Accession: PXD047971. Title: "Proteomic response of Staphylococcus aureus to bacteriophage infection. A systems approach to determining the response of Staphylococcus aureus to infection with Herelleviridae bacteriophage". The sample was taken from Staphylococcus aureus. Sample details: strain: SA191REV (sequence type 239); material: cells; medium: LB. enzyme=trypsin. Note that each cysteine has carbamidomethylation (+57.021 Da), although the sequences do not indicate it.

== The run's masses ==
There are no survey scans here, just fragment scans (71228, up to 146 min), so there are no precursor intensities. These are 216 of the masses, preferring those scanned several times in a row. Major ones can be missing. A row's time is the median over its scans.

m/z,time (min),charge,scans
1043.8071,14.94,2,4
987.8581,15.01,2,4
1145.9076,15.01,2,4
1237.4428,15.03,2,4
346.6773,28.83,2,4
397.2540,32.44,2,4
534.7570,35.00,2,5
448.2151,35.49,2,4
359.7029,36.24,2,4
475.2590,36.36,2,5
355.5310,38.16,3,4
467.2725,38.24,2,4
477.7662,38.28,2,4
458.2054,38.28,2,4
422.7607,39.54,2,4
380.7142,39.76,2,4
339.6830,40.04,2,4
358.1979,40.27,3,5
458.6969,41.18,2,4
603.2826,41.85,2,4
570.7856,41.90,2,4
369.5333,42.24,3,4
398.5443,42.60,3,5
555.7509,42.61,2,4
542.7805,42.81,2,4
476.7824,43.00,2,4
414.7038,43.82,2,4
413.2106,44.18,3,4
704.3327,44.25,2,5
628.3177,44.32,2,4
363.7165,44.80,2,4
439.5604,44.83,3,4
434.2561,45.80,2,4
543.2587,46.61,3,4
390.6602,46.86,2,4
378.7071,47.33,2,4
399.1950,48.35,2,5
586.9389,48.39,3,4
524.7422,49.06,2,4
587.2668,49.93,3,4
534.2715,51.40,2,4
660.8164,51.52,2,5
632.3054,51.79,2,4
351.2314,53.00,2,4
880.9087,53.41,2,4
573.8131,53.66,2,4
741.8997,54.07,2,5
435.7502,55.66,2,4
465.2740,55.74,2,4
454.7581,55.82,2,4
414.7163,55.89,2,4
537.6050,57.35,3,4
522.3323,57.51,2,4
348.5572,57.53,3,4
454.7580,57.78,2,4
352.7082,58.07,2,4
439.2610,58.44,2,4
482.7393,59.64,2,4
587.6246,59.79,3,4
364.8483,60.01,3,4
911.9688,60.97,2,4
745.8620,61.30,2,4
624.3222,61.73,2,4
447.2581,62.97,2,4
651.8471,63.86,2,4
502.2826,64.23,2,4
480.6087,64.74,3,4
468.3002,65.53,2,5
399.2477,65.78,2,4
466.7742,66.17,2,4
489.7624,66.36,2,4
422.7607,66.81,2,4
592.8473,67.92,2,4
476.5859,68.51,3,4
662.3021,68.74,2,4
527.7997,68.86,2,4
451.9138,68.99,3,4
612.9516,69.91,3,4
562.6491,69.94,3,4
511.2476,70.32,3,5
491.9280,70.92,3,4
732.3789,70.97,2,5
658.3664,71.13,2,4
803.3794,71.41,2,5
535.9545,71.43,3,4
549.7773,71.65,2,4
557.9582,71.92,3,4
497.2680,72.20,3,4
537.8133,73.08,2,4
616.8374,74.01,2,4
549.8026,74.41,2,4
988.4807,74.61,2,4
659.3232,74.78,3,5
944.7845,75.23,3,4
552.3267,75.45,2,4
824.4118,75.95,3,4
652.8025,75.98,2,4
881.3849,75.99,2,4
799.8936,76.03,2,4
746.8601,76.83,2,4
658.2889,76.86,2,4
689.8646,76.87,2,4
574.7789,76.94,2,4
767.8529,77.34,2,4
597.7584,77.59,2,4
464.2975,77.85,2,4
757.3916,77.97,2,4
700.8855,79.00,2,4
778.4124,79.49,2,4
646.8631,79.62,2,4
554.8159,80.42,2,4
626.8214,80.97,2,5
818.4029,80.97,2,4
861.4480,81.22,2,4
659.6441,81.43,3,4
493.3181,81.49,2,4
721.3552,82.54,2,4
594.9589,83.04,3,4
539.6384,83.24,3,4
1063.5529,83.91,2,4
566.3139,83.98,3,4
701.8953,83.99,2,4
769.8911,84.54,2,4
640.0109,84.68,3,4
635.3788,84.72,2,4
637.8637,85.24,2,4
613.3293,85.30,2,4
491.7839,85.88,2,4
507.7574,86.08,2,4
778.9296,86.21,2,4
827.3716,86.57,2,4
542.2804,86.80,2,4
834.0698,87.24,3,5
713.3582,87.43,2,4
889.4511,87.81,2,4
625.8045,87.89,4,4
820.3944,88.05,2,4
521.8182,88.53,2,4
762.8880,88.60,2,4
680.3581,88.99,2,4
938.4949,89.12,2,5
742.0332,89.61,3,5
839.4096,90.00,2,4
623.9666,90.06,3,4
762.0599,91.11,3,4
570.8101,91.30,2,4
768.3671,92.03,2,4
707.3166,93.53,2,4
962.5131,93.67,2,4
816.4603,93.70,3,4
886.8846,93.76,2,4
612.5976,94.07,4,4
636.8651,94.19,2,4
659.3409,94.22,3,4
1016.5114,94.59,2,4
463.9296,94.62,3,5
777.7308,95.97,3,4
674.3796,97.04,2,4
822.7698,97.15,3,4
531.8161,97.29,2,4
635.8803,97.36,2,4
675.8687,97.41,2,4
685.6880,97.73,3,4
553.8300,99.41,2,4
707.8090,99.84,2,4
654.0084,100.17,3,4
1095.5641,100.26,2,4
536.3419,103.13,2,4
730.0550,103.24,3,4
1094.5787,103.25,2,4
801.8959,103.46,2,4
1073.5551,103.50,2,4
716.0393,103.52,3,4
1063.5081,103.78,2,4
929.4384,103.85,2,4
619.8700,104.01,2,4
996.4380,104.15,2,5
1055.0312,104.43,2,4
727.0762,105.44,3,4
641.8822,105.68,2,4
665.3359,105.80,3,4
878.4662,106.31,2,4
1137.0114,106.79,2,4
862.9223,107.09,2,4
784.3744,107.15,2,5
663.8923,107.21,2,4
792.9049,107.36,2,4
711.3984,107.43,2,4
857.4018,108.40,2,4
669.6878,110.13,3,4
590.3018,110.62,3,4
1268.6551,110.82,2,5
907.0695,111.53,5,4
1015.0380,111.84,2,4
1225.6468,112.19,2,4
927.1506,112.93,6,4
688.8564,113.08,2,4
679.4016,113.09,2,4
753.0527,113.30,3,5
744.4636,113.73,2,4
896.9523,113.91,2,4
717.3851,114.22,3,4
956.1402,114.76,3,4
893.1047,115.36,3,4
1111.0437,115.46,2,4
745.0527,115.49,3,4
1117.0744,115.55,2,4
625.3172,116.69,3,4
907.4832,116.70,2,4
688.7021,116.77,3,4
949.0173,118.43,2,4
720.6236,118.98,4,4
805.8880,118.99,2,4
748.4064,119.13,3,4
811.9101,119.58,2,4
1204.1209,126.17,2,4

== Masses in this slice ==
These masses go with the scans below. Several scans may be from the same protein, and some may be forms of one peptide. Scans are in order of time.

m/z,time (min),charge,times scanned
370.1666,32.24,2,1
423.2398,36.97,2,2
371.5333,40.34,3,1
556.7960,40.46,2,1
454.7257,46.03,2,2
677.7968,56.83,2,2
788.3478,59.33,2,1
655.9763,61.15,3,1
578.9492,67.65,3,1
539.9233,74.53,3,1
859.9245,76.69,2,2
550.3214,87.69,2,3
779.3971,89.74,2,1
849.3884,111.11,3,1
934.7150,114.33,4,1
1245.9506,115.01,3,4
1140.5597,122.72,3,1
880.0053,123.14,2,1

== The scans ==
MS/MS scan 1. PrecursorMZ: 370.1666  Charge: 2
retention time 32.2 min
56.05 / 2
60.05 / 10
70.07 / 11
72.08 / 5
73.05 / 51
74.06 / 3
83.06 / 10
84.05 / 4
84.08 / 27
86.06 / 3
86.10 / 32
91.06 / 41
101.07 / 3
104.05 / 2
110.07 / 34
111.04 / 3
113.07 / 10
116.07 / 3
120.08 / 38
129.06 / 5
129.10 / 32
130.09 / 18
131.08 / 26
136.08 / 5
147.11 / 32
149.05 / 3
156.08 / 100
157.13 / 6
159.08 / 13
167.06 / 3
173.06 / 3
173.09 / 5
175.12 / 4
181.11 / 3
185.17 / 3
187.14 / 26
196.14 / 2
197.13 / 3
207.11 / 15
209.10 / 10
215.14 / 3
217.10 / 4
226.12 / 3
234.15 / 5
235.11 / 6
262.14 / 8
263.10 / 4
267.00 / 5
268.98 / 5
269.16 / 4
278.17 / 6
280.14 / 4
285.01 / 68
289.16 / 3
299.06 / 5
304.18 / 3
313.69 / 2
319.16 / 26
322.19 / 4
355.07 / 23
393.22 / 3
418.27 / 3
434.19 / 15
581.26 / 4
Call: ASFDGDK [0.98]
Fragment matches:
ion	m/z
y(1)	147.11
y(2)	262.14
y(3)	319.16
y(4)	434.19
y(5)	581.26
b(2)	159.08
y(1)-H2O	129.10
y(1)-NH3	130.09
a(2)	131.08
imm(S)	60.05
imm(K-NH3)	84.08
imm(F)	120.08

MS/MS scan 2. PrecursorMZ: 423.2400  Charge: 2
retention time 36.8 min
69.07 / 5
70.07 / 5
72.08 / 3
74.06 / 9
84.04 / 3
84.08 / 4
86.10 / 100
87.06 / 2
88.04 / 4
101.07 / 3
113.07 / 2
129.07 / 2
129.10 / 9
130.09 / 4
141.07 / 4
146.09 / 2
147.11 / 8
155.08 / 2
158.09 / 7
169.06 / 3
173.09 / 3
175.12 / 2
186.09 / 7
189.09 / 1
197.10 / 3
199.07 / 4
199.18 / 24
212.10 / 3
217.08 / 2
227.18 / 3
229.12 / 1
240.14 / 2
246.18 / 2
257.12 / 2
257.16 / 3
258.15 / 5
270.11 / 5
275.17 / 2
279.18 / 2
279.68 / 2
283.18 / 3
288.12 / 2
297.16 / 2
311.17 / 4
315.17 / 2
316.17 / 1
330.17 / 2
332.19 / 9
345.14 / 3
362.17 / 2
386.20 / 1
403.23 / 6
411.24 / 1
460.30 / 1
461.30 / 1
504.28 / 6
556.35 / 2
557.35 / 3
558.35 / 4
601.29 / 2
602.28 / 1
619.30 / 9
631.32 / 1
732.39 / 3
Call: ILDTAGQK [0.99]
Fragment matches:
ion	m/z
y(1)	147.11
y(2)	275.17
y(3)	332.19
y(4)	403.23
y(5)	504.28
y(6)	619.30
y(7)	732.39
b(2)	227.18
y(1)-H2O	129.10
y(1)-NH3	130.09
y(2)-H2O	257.16
y(2)-NH3	258.15
y(3)-NH3	315.17
y(4)-NH3	386.20
y(6)-H2O	601.29
y(6)-NH3	602.28
a(2)	199.18
AG internal	129.07
TA-H2O internal	155.08
GQ-CO internal	158.09
TA internal	173.09
GQ internal	186.09
DT-CO internal	189.09
DT-H2O internal	199.07
DT internal	217.08
LD internal	229.12
AGQ internal	257.12
DTA-H2O internal	270.11
DTA internal	288.12
LDT internal	330.17
DTAG internal	345.14
imm(T)	74.06
imm(Q-NH3)	84.04
imm(K-NH3)	84.08
imm(L/I)	86.10
imm(D)	88.04
imm(Q)	101.07

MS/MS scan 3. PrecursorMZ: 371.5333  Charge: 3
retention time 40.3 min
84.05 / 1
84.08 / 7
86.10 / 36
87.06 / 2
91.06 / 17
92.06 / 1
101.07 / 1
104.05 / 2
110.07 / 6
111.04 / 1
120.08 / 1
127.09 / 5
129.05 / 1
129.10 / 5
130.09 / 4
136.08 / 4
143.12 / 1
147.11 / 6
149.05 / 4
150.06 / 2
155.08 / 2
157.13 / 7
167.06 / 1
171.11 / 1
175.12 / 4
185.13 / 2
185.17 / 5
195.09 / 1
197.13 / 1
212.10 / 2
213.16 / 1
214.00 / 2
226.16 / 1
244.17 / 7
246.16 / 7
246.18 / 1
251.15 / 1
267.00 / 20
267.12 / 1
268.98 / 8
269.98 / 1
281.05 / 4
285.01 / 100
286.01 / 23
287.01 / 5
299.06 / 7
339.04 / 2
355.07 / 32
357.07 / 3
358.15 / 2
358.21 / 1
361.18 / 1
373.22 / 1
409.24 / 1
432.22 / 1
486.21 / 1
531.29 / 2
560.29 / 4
Call: IGPNGAGHYVK [0.30]
Fragment matches:
ion	m/z
y(1)	147.11
y(2)	246.18
y(3)	409.24
b(2)	171.11
y(1)-H2O	129.10
y(1)-NH3	130.09
a(2)	143.12
imm(K-NH3)	84.08
imm(L/I)	86.10
imm(N)	87.06
imm(H)	110.07
imm(Y)	136.08

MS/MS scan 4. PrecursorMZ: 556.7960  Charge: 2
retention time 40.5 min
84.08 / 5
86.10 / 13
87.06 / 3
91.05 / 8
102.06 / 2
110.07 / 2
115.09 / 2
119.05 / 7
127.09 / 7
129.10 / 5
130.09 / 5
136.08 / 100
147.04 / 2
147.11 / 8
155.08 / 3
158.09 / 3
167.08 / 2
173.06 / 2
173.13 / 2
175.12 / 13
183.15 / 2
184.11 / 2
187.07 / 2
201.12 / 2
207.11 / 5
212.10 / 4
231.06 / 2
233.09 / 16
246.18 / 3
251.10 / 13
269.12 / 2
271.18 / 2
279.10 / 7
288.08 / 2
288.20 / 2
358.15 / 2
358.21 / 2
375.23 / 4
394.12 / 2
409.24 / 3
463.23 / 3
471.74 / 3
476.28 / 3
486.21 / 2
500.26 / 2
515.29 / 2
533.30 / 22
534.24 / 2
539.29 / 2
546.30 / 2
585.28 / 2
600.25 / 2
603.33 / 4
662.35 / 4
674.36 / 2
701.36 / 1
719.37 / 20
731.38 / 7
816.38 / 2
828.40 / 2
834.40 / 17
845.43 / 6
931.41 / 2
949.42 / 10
Call: IGPNGAGHYVK [0.99]
Fragment matches:
ion	m/z
y(1)	147.11
y(2)	246.18
y(3)	409.24
y(4)	546.30
y(5)	603.33
y(6)	674.36
y(7)	731.38
y(8)	845.43
y(9)++	471.74
y(10)++	500.26
y(1)-H2O	129.10
y(1)-NH3	130.09
y(8)-NH3	828.40
y(9)-NH3++	463.23
GP-CO internal	127.09
GP internal	155.08
PN-CO internal	184.11
PN internal	212.10
GPN internal	269.12
GHY internal	358.15
PNGAGH internal	534.24
imm(K-NH3)	84.08
imm(L/I)	86.10
imm(N)	87.06
imm(H)	110.07
imm(Y)	136.08

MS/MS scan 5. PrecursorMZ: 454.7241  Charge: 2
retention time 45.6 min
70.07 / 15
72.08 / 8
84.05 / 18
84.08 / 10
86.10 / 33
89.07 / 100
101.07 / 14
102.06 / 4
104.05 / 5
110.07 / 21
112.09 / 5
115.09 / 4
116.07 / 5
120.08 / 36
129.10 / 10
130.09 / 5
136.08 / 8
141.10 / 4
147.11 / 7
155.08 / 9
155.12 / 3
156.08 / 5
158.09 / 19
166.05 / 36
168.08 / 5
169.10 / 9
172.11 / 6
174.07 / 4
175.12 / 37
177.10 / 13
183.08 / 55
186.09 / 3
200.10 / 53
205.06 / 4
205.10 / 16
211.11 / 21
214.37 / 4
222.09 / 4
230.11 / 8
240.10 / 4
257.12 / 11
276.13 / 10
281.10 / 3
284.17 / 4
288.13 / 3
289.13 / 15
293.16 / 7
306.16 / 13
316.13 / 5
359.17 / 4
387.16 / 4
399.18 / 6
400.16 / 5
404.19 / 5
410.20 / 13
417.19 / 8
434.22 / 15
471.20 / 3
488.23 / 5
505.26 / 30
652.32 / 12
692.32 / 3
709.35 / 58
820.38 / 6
Call: AQGFAQMR [0.99]
Fragment matches:
ion	m/z
y(1)	175.12
y(2)	306.16
y(3)	434.22
y(4)	505.26
y(5)	652.32
y(6)	709.35
b(2)	200.10
b(3)	257.12
b(4)	404.19
y(1)-NH3	158.09
y(2)-NH3	289.13
y(3)-NH3	417.19
y(4)-NH3	488.23
y(6)-NH3	692.32
y(7)-NH3	820.38
b(2)-NH3	183.08
b(3)-NH3	240.10
b(4)-NH3	387.16
a(2)	172.11
GF-CO internal	177.10
QG internal	186.09
GF internal	205.10
GFA internal	276.13
imm(Q-NH3)	84.05
imm(Q)	101.07
imm(M)	104.05
imm(R-NH3)	112.09
imm(F)	120.08

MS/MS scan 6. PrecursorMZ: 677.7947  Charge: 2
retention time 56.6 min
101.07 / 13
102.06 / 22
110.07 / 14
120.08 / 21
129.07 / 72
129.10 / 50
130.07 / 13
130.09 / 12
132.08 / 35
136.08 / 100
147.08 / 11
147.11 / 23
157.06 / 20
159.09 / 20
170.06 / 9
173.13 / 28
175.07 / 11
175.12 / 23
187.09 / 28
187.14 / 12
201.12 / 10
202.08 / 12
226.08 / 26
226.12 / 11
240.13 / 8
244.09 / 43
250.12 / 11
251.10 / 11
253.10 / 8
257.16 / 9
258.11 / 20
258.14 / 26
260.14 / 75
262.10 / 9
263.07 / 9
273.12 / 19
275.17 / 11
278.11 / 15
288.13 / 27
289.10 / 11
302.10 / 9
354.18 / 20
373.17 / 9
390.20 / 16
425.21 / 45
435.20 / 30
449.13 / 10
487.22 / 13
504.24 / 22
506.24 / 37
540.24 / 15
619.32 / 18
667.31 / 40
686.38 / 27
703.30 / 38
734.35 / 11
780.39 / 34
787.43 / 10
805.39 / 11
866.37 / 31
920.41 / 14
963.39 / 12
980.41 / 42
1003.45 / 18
Call: SSSINYYDSYR [0.90]
Fragment matches:
ion	m/z
y(1)	175.12
y(3)	425.21
y(4)	540.24
y(5)	703.30
y(6)	866.37
y(7)	980.41
b(2)	175.07
b(3)	262.10
y(7)-NH3	963.39
b(2)-H2O	157.06
b(3)-H2O	244.09
a(2)	147.08
imm(Y)	136.08

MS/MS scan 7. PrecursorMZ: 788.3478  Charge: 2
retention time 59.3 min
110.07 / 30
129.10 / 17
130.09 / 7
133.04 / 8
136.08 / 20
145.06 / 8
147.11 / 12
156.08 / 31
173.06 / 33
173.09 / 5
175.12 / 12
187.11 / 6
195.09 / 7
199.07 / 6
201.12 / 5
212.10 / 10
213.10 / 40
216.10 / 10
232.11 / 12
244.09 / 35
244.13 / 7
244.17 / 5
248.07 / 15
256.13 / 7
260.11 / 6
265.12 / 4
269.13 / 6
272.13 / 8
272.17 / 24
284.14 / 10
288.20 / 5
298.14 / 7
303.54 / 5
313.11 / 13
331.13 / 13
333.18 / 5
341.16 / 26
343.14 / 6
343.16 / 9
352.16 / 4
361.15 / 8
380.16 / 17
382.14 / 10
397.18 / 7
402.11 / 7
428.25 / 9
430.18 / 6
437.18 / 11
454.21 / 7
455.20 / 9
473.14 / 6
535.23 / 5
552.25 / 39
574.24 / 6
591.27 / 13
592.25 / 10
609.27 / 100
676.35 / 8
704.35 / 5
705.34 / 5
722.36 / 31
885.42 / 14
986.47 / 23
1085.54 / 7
Call: DGASCVTYIGPNGAGH [0.99]
Fragment matches:
ion	m/z
y(1)	156.08
y(2)	213.10
y(3)	284.14
y(4)	341.16
y(5)	455.20
y(6)	552.25
y(7)	609.27
y(8)	722.36
y(9)	885.42
y(10)	986.47
y(11)	1085.54
b(2)	173.06
b(3)	244.09
b(4)	331.13
y(2)-H2O	195.09
y(6)-NH3	535.23
y(7)-NH3	592.25
y(8)-NH3	705.34
b(4)-H2O	313.11
b(5)-H2O	473.14
a(2)	145.06
a(3)	216.10
VT internal	201.12
PN internal	212.10
CV-CO internal	232.11
SC internal	248.07
CV internal	260.11
TY internal	265.12
GPN internal	269.13
CVT-H2O internal	343.14
CVT internal	361.15
PNGAG internal	397.18
imm(H)	110.07
imm(C(cam))	133.04
imm(Y)	136.08

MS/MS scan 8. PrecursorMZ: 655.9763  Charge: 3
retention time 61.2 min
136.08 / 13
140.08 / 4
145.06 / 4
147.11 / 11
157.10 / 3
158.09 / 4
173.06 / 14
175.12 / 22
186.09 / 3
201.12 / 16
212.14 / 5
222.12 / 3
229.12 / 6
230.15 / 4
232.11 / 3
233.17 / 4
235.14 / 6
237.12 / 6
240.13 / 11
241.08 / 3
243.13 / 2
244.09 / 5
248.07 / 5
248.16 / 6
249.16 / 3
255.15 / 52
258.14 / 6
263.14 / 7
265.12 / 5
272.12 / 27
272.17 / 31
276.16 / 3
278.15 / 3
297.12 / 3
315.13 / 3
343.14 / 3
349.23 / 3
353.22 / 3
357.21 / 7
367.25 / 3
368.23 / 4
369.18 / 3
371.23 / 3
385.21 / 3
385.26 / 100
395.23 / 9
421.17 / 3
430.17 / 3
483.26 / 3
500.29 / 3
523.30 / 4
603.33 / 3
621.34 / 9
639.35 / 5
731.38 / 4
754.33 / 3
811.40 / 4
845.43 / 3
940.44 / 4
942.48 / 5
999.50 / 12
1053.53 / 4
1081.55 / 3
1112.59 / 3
Against scan 7, the neutral mass is about 390.23 Da heavier. Shared peaks include scan 7's b(2) and b(3). Moved by the same mass: scan 7's y(2) to 603.33 (y(5) here), y(4) to 731.38 (y(7) here), y(5) to 845.43 (y(8) here), y(6) to 942.48 (y(9) here), y(7) to 999.50 (y(10) here).
Call: DGASCVTYIGPNGAGHYVK [0.90]
Fragment matches:
ion	m/z
y(1)	147.11
y(5)	603.33
y(7)	731.38
y(8)	845.43
y(9)	942.48
y(10)	999.50
y(11)	1112.59
b(2)	173.06
b(3)	244.09
a(2)	145.06
imm(Y)	136.08

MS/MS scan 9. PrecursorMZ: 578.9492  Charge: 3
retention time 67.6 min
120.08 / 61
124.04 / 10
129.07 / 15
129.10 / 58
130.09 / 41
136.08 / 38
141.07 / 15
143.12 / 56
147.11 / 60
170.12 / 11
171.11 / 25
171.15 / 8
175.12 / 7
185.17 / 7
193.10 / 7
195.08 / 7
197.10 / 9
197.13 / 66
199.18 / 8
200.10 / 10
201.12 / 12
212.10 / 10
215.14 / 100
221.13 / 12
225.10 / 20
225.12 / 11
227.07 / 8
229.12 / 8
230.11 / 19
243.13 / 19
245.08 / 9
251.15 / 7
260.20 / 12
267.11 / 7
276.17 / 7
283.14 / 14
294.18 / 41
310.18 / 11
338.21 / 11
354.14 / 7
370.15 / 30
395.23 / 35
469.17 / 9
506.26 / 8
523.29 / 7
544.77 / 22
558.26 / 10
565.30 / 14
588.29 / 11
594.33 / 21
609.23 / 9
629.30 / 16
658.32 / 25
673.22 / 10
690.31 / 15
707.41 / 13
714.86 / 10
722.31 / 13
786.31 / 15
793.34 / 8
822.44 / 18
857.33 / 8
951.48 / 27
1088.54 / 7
Call: ELLGM[Oxidation]SHEDIAQTFK [0.99]
Fragment matches:
ion	m/z
y(1)	147.11
y(2)	294.18
y(3)	395.23
y(4)	523.29
y(5)	594.33
y(6)	707.41
y(7)	822.44
y(8)	951.48
y(9)	1088.54
y(9)++	544.77
y(10)++	588.29
y(12)++	690.31
b(2)	243.13
y(1)-H2O	129.10
y(1)-NH3	130.09
y(2)-H2O	276.17
y(4)-NH3	506.26
y(12)-CH4SO++	658.32
b(2)-H2O	225.12
b(3)-H2O	338.21
b(6)-H2O	629.30
a(2)	215.14
LG-CO internal	143.12
LG internal	171.11
SH-CO internal	197.10
AQ internal	200.10
DI-CO internal	201.12
QT-H2O internal	212.10
SH internal	225.10
ED-H2O internal	227.07
DI internal	229.12
QT internal	230.11
ED internal	245.08
HE internal	267.11
SHE internal	354.14
SHED internal	469.17
imm(F)	120.08

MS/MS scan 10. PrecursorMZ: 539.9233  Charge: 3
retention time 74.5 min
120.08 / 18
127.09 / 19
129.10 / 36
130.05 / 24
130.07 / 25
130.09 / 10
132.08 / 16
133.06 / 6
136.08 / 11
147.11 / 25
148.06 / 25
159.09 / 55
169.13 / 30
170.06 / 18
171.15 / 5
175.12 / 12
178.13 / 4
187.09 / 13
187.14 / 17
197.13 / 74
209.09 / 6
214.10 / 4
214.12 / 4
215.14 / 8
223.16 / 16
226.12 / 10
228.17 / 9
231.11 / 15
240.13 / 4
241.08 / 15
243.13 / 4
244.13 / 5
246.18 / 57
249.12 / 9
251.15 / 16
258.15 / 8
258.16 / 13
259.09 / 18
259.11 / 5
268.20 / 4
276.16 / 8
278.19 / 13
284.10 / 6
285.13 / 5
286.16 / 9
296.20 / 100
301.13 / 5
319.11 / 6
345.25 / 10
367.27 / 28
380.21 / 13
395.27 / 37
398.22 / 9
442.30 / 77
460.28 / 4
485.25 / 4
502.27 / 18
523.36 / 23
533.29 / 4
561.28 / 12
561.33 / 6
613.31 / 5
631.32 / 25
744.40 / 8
Call: DKEGVFHTQWIEE [0.90]
Fragment matches:
ion	m/z
y(1)	148.06
b(2)	244.13
b(3)++	187.09
y(1)-H2O	130.05
y(2)-H2O	259.09
b(2)-H2O	226.12
imm(F)	120.08
imm(W)	159.09
Likely also present: HIFYLSNIENNVR (3+), giving y(1) 175.12, b(2) 251.15, b(3) 398.22, y(4) 502.27, b(4) 561.28, y(5) 631.32, y(6) 744.40

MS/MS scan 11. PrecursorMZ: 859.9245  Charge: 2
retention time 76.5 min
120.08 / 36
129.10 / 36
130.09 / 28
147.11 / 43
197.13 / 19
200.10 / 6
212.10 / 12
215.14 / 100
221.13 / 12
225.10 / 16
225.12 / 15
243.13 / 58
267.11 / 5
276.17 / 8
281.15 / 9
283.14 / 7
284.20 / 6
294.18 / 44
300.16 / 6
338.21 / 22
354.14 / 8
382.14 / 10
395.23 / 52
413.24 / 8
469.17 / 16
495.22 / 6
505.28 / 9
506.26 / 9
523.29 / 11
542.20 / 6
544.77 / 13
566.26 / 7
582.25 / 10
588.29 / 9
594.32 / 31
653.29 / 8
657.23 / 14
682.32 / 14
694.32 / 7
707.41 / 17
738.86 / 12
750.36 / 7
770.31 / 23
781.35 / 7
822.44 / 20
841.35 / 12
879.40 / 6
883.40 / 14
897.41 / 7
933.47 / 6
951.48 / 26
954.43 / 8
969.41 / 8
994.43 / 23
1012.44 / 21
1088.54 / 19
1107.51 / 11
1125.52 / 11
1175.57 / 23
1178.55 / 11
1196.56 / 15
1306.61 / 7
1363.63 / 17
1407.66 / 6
Compared with scan 9, this peptide measures about 15.99 Da lighter. The peaks in common include that scan's y(4), y(5), y(6), y(7), y(8), y(9), y(9)++ and y(10)++. Moved by the same mass, divided by the ion's charge: that scan's y(12)++ to 682.32.
Call: ELLGMSHEDIAQTFK [0.99]
Fragment matches:
ion	m/z
y(1)	147.11
y(2)	294.18
y(3)	395.23
y(4)	523.29
y(5)	594.32
y(6)	707.41
y(7)	822.44
y(8)	951.48
y(9)	1088.54
y(9)++	544.77
y(10)	1175.57
y(10)++	588.29
y(11)	1306.61
y(12)	1363.63
y(12)++	682.32
y(13)++	738.86
b(2)	243.13
b(4)	413.24
b(8)	897.41
b(9)	1012.44
b(10)	1125.52
b(11)	1196.56
y(1)-H2O	129.10
y(1)-NH3	130.09
y(2)-H2O	276.17
y(4)-H2O	505.28
y(4)-NH3	506.26
y(8)-H2O	933.47
b(2)-H2O	225.12
b(3)-H2O	338.21
b(7)-H2O	750.36
b(8)-H2O	879.40
b(9)-H2O	994.43
b(10)-H2O	1107.51
b(11)-H2O	1178.55
b(13)-H2O	1407.66
a(2)	215.14
AQ internal	200.10
SH internal	225.10
HE internal	267.11
LLG internal	284.20
DIA internal	300.16
SHE internal	354.14
HED internal	382.14
SHED internal	469.17
HEDI internal	495.22
imm(F)	120.08

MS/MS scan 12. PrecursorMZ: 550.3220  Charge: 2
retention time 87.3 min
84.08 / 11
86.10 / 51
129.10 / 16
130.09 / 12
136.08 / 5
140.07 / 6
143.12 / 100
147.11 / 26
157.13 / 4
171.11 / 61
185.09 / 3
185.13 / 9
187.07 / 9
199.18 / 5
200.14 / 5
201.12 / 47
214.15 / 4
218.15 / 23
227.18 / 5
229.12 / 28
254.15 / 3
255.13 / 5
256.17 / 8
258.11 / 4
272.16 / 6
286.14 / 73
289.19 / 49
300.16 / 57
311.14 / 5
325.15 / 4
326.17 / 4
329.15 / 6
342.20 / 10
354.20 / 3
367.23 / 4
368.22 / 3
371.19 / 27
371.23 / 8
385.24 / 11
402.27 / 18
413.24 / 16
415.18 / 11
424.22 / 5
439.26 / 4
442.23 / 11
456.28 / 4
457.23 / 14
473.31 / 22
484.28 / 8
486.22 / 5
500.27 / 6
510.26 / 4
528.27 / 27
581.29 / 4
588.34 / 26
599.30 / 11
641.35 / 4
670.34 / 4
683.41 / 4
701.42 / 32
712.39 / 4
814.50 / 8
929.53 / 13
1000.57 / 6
Call: VADILDAIAAK [0.99]
Fragment matches:
ion	m/z
y(1)	147.11
y(2)	218.15
y(3)	289.19
y(4)	402.27
y(5)	473.31
y(6)	588.34
y(7)	701.42
y(8)	814.50
y(9)	929.53
y(10)	1000.57
b(2)	171.11
b(3)	286.14
y(1)-H2O	129.10
y(1)-NH3	130.09
y(2)-H2O	200.14
y(2)-NH3	201.12
y(3)-NH3	272.16
y(4)-NH3	385.24
y(5)-NH3	456.28
y(7)-H2O	683.41
a(2)	143.12
AI-CO internal	157.13
AI internal	185.13
AD internal	187.07
IL-CO internal	199.18
IL internal	227.18
DI internal	229.12
AIA internal	256.17
ADI internal	300.16
DIL internal	342.20
DAIA internal	371.19
ADIL internal	413.24
DILD internal	457.23
imm(K-NH3)	84.08
imm(L/I)	86.10

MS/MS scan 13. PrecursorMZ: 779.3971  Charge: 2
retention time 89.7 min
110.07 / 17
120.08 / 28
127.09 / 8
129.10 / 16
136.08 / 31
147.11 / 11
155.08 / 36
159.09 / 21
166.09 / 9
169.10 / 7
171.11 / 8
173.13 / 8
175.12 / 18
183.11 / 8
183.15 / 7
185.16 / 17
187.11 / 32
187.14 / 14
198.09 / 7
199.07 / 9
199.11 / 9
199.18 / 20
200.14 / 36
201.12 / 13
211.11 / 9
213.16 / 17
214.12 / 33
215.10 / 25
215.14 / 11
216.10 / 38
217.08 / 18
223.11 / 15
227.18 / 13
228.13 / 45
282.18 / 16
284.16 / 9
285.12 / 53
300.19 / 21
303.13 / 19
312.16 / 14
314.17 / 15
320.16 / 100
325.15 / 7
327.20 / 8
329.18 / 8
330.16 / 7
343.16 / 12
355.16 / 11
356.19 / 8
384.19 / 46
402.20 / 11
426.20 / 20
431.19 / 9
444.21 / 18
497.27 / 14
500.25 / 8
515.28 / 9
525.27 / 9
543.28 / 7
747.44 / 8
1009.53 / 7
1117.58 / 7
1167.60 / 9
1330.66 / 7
Call: DVVATGVQNGVPTPGF [0.80]
Fragment matches:
ion	m/z
y(1)	166.09
y(2)	223.11
y(3)	320.16
b(2)	215.10
b(3)	314.17
b(6)	543.28
y(5)-H2O	500.25
b(6)-H2O	525.27
a(2)	187.11
a(6)	515.28
VATG internal	329.18
imm(F)	120.08

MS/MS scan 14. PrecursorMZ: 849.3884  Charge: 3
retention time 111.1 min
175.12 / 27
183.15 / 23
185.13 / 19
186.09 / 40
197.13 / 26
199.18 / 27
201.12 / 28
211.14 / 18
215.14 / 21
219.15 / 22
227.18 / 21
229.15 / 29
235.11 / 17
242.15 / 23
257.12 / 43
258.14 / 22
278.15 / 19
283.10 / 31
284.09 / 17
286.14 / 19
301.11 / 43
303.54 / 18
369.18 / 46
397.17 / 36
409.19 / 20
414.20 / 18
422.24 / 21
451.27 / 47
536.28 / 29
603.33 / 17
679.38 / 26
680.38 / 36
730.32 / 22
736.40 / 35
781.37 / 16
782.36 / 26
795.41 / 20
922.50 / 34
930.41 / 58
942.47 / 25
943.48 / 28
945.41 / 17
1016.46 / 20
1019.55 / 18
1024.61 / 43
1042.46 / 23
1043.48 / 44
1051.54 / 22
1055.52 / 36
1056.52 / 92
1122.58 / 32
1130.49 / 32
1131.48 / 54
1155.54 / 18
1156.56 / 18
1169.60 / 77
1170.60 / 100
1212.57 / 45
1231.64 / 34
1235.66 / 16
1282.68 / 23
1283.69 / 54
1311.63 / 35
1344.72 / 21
Call: MVHN[Deamidated]GIEYADMQLIAESYAMMK [0.80]
Fragment matches:
ion	m/z
y(2)	278.15
y(3)	409.19
y(6)	730.32
y(8)	930.41
y(9)	1043.48
y(10)	1156.56
b(7)	782.36
b(8)	945.41
b(9)	1016.46
b(10)	1131.48

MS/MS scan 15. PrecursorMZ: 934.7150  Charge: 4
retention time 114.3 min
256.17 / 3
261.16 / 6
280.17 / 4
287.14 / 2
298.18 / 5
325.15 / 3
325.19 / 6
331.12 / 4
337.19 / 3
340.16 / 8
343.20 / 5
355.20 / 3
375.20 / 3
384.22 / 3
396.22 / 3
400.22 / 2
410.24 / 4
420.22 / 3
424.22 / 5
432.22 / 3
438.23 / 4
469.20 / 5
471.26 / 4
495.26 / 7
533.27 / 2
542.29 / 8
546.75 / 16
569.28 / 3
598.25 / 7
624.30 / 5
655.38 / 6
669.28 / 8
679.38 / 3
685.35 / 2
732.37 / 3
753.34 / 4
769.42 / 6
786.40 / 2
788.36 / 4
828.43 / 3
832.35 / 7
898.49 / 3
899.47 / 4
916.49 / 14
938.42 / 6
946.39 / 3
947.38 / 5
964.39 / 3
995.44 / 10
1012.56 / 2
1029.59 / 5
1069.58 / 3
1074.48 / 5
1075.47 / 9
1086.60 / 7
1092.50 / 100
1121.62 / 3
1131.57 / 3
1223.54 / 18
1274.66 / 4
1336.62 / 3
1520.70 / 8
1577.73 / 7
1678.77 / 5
Call: ALAQSAINFIGMGVSGGEIGALTGPSLMPGGQEEAYNK [0.99]
Fragment matches:
ion	m/z
y(2)	261.16
y(3)	424.22
y(4)	495.26
y(5)	624.30
y(6)	753.34
y(8)	938.42
y(9)	995.44
y(10)	1092.50
y(10)++	546.75
y(11)	1223.54
y(12)	1336.62
y(14)	1520.70
y(15)	1577.73
y(16)	1678.77
b(3)	256.17
b(4)	384.22
b(5)	471.26
b(6)	542.29
b(7)	655.38
b(8)	769.42
b(9)	916.49
b(11)	1086.60
b(13)	1274.66
y(10)-H2O	1074.48
y(10)-NH3	1075.47
b(9)-H2O	898.49
b(9)-NH3	899.47
PSL-H2O internal	280.17
AQS internal	287.14
PSL internal	298.18
SGGE internal	331.12
PGGQ internal	340.16
GALT internal	343.20
GPSL internal	355.20
INF internal	375.20
LAQS internal	400.22
NFIG internal	432.22
PGGQE internal	469.20
PGGQEE internal	598.25

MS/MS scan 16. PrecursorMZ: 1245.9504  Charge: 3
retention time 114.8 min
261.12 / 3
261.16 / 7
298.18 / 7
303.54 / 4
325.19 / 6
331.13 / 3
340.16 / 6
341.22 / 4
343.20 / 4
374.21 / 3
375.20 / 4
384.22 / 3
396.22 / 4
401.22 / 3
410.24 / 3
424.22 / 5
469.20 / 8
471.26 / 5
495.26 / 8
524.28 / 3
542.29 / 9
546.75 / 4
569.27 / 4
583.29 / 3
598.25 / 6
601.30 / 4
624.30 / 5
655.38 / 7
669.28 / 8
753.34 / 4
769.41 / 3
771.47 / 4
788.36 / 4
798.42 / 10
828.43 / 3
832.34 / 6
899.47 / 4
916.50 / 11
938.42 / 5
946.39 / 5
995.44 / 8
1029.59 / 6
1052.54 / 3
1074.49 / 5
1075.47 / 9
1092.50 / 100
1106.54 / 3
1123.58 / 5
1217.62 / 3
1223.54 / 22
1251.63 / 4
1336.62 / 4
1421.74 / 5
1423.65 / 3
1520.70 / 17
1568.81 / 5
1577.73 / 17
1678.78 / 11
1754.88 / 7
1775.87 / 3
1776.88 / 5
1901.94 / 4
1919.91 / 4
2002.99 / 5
The same neutral mass as scan 15, in a different charge state and at about the same time. Recurring here: scan 15's y(9), y(10), y(10)++, y(11), y(12), y(14), y(15) and y(16).
Call: ALAQSAINFIGMGVSGGEIGALTGPSLMPGGQEEAYNK [0.99]
Fragment matches:
ion	m/z
y(2)	261.16
y(3)	424.22
y(4)	495.26
y(5)	624.30
y(6)	753.34
y(8)	938.42
y(9)	995.44
y(10)	1092.50
y(10)++	546.75
y(11)	1223.54
y(12)	1336.62
y(13)	1423.65
y(14)	1520.70
y(15)	1577.73
y(16)	1678.78
y(19)	1919.91
b(4)	384.22
b(5)	471.26
b(6)	542.29
b(7)	655.38
b(8)	769.41
b(9)	916.50
y(10)-H2O	1074.49
y(10)-NH3	1075.47
b(6)-H2O	524.28
b(9)-NH3	899.47
PSL internal	298.18
SGGE internal	331.13
PGGQ internal	340.16
GALT internal	343.20
INF internal	375.20
PGGQE internal	469.20
PSLMPG internal	583.29
PGGQEE internal	598.25

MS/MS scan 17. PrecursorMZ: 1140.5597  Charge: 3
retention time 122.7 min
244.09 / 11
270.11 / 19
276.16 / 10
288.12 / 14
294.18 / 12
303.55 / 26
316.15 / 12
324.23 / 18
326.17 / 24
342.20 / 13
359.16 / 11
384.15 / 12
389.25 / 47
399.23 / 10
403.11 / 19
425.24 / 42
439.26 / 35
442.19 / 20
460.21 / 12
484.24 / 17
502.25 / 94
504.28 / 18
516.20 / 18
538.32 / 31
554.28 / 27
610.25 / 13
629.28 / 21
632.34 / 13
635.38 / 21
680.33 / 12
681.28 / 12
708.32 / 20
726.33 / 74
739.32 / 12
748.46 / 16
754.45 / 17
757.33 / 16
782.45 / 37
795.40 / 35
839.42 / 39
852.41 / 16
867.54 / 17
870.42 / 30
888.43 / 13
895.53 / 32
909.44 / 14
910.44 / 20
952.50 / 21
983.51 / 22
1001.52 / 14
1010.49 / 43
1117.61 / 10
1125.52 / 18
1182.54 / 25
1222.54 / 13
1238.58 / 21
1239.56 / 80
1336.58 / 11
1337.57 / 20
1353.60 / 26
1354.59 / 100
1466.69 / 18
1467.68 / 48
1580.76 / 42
Call: ATDATIDSLLPLLDDGDILIDGGN[Deamidated]TNYQDTIR [0.98]
Fragment matches:
ion	m/z
y(3)	389.25
y(4)	504.28
y(5)	632.34
y(6)	795.40
y(7)	909.44
y(8)	1010.49
y(9)	1125.52
y(10)	1182.54
y(11)	1239.56
y(12)	1354.59
y(13)	1467.68
y(14)	1580.76
b(3)	288.12
b(4)	359.16
b(5)	460.21
b(9)	888.43
b(10)	1001.52
y(11)-NH3	1222.54
y(12)-H2O	1336.58
y(12)-NH3	1337.57
b(3)-H2O	270.11
b(5)-H2O	442.19
b(8)-H2O	757.33
b(9)-H2O	870.42
b(10)-H2O	983.51
QD internal	244.09
IDS internal	316.15
LLP internal	324.23
LLD internal	342.20
GDIL internal	399.23
DDGD internal	403.11
PLLD internal	439.26
PLLDD internal	554.28

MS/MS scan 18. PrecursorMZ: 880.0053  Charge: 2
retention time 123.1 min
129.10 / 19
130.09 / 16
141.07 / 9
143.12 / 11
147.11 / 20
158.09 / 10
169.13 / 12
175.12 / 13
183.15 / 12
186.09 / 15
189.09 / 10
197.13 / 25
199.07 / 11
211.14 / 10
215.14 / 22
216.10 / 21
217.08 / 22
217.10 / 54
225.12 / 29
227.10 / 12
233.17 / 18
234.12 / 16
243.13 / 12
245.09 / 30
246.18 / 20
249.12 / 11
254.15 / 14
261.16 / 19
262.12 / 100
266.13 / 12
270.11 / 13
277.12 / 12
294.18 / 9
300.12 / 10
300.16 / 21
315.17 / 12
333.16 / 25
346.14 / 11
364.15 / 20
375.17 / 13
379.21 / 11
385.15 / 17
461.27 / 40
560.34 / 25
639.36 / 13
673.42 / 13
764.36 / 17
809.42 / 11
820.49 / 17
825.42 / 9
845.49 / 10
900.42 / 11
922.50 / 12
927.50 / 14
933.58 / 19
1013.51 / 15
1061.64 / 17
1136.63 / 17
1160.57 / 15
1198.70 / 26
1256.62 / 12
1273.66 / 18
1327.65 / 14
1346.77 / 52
Call: ELGIPLTIITESVFAR [0.90]
Fragment matches:
ion	m/z
y(1)	175.12
y(7)	809.42
y(8)	922.50
y(10)	1136.63
y(12)	1346.77
b(2)	243.13
b(3)	300.16
y(1)-NH3	158.09
b(2)-H2O	225.12
a(2)	215.14

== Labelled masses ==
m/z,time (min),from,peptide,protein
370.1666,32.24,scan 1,ASFDGDK,gnd
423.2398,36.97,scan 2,ILDTAGQK,gnd
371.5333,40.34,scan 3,IGPNGAGHYVK (only a guess),"gnd, if the peptide is right"
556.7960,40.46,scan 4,IGPNGAGHYVK,gnd
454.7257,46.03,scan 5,AQGFAQMR,gnd
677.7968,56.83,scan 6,SSSINYYDSYR,gnd
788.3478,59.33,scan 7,DGASCVTYIGPNGAGH,gnd
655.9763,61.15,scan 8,DGASCVTYIGPNGAGHYVK,gnd
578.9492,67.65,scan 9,ELLGM[Oxidation]SHEDIAQTFK,gnd
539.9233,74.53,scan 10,DKEGVFHTQWIEE,gnd
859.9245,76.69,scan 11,ELLGMSHEDIAQTFK,gnd
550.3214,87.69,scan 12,VADILDAIAAK,gnd
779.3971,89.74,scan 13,DVVATGVQNGVPTPGF (uncertain),"gnd, if the peptide is right"
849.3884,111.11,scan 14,MVHN[Deamidated]GIEYADMQLIAESYAMMK (uncertain),"gnd, if the peptide is right"
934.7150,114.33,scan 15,ALAQSAINFIGMGVSGGEIGALTGPSLMPGGQEEAYNK,gnd
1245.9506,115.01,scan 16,ALAQSAINFIGMGVSGGEIGALTGPSLMPGGQEEAYNK,gnd
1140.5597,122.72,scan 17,ATDATIDSLLPLLDDGDILIDGGN[Deamidated]TNYQDTIR,gnd
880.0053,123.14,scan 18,ELGIPLTIITESVFAR,gnd

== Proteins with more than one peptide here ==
- Scans 1, 2, 4, 5, 6, 7, 8, 9, 10, 11, 12, 15, 16, 17 and 18: 13 peptides of 6-phosphogluconate dehydrogenase, decarboxylating (gnd, P63334). These scans cover residues 78-109, 113-161, 164-182, 205-219, 252-259, 271-286, 307-313, 333-340, 421-431 and 456-468 of its 468 residues. Scans 3, 13 and 14 may belong here too.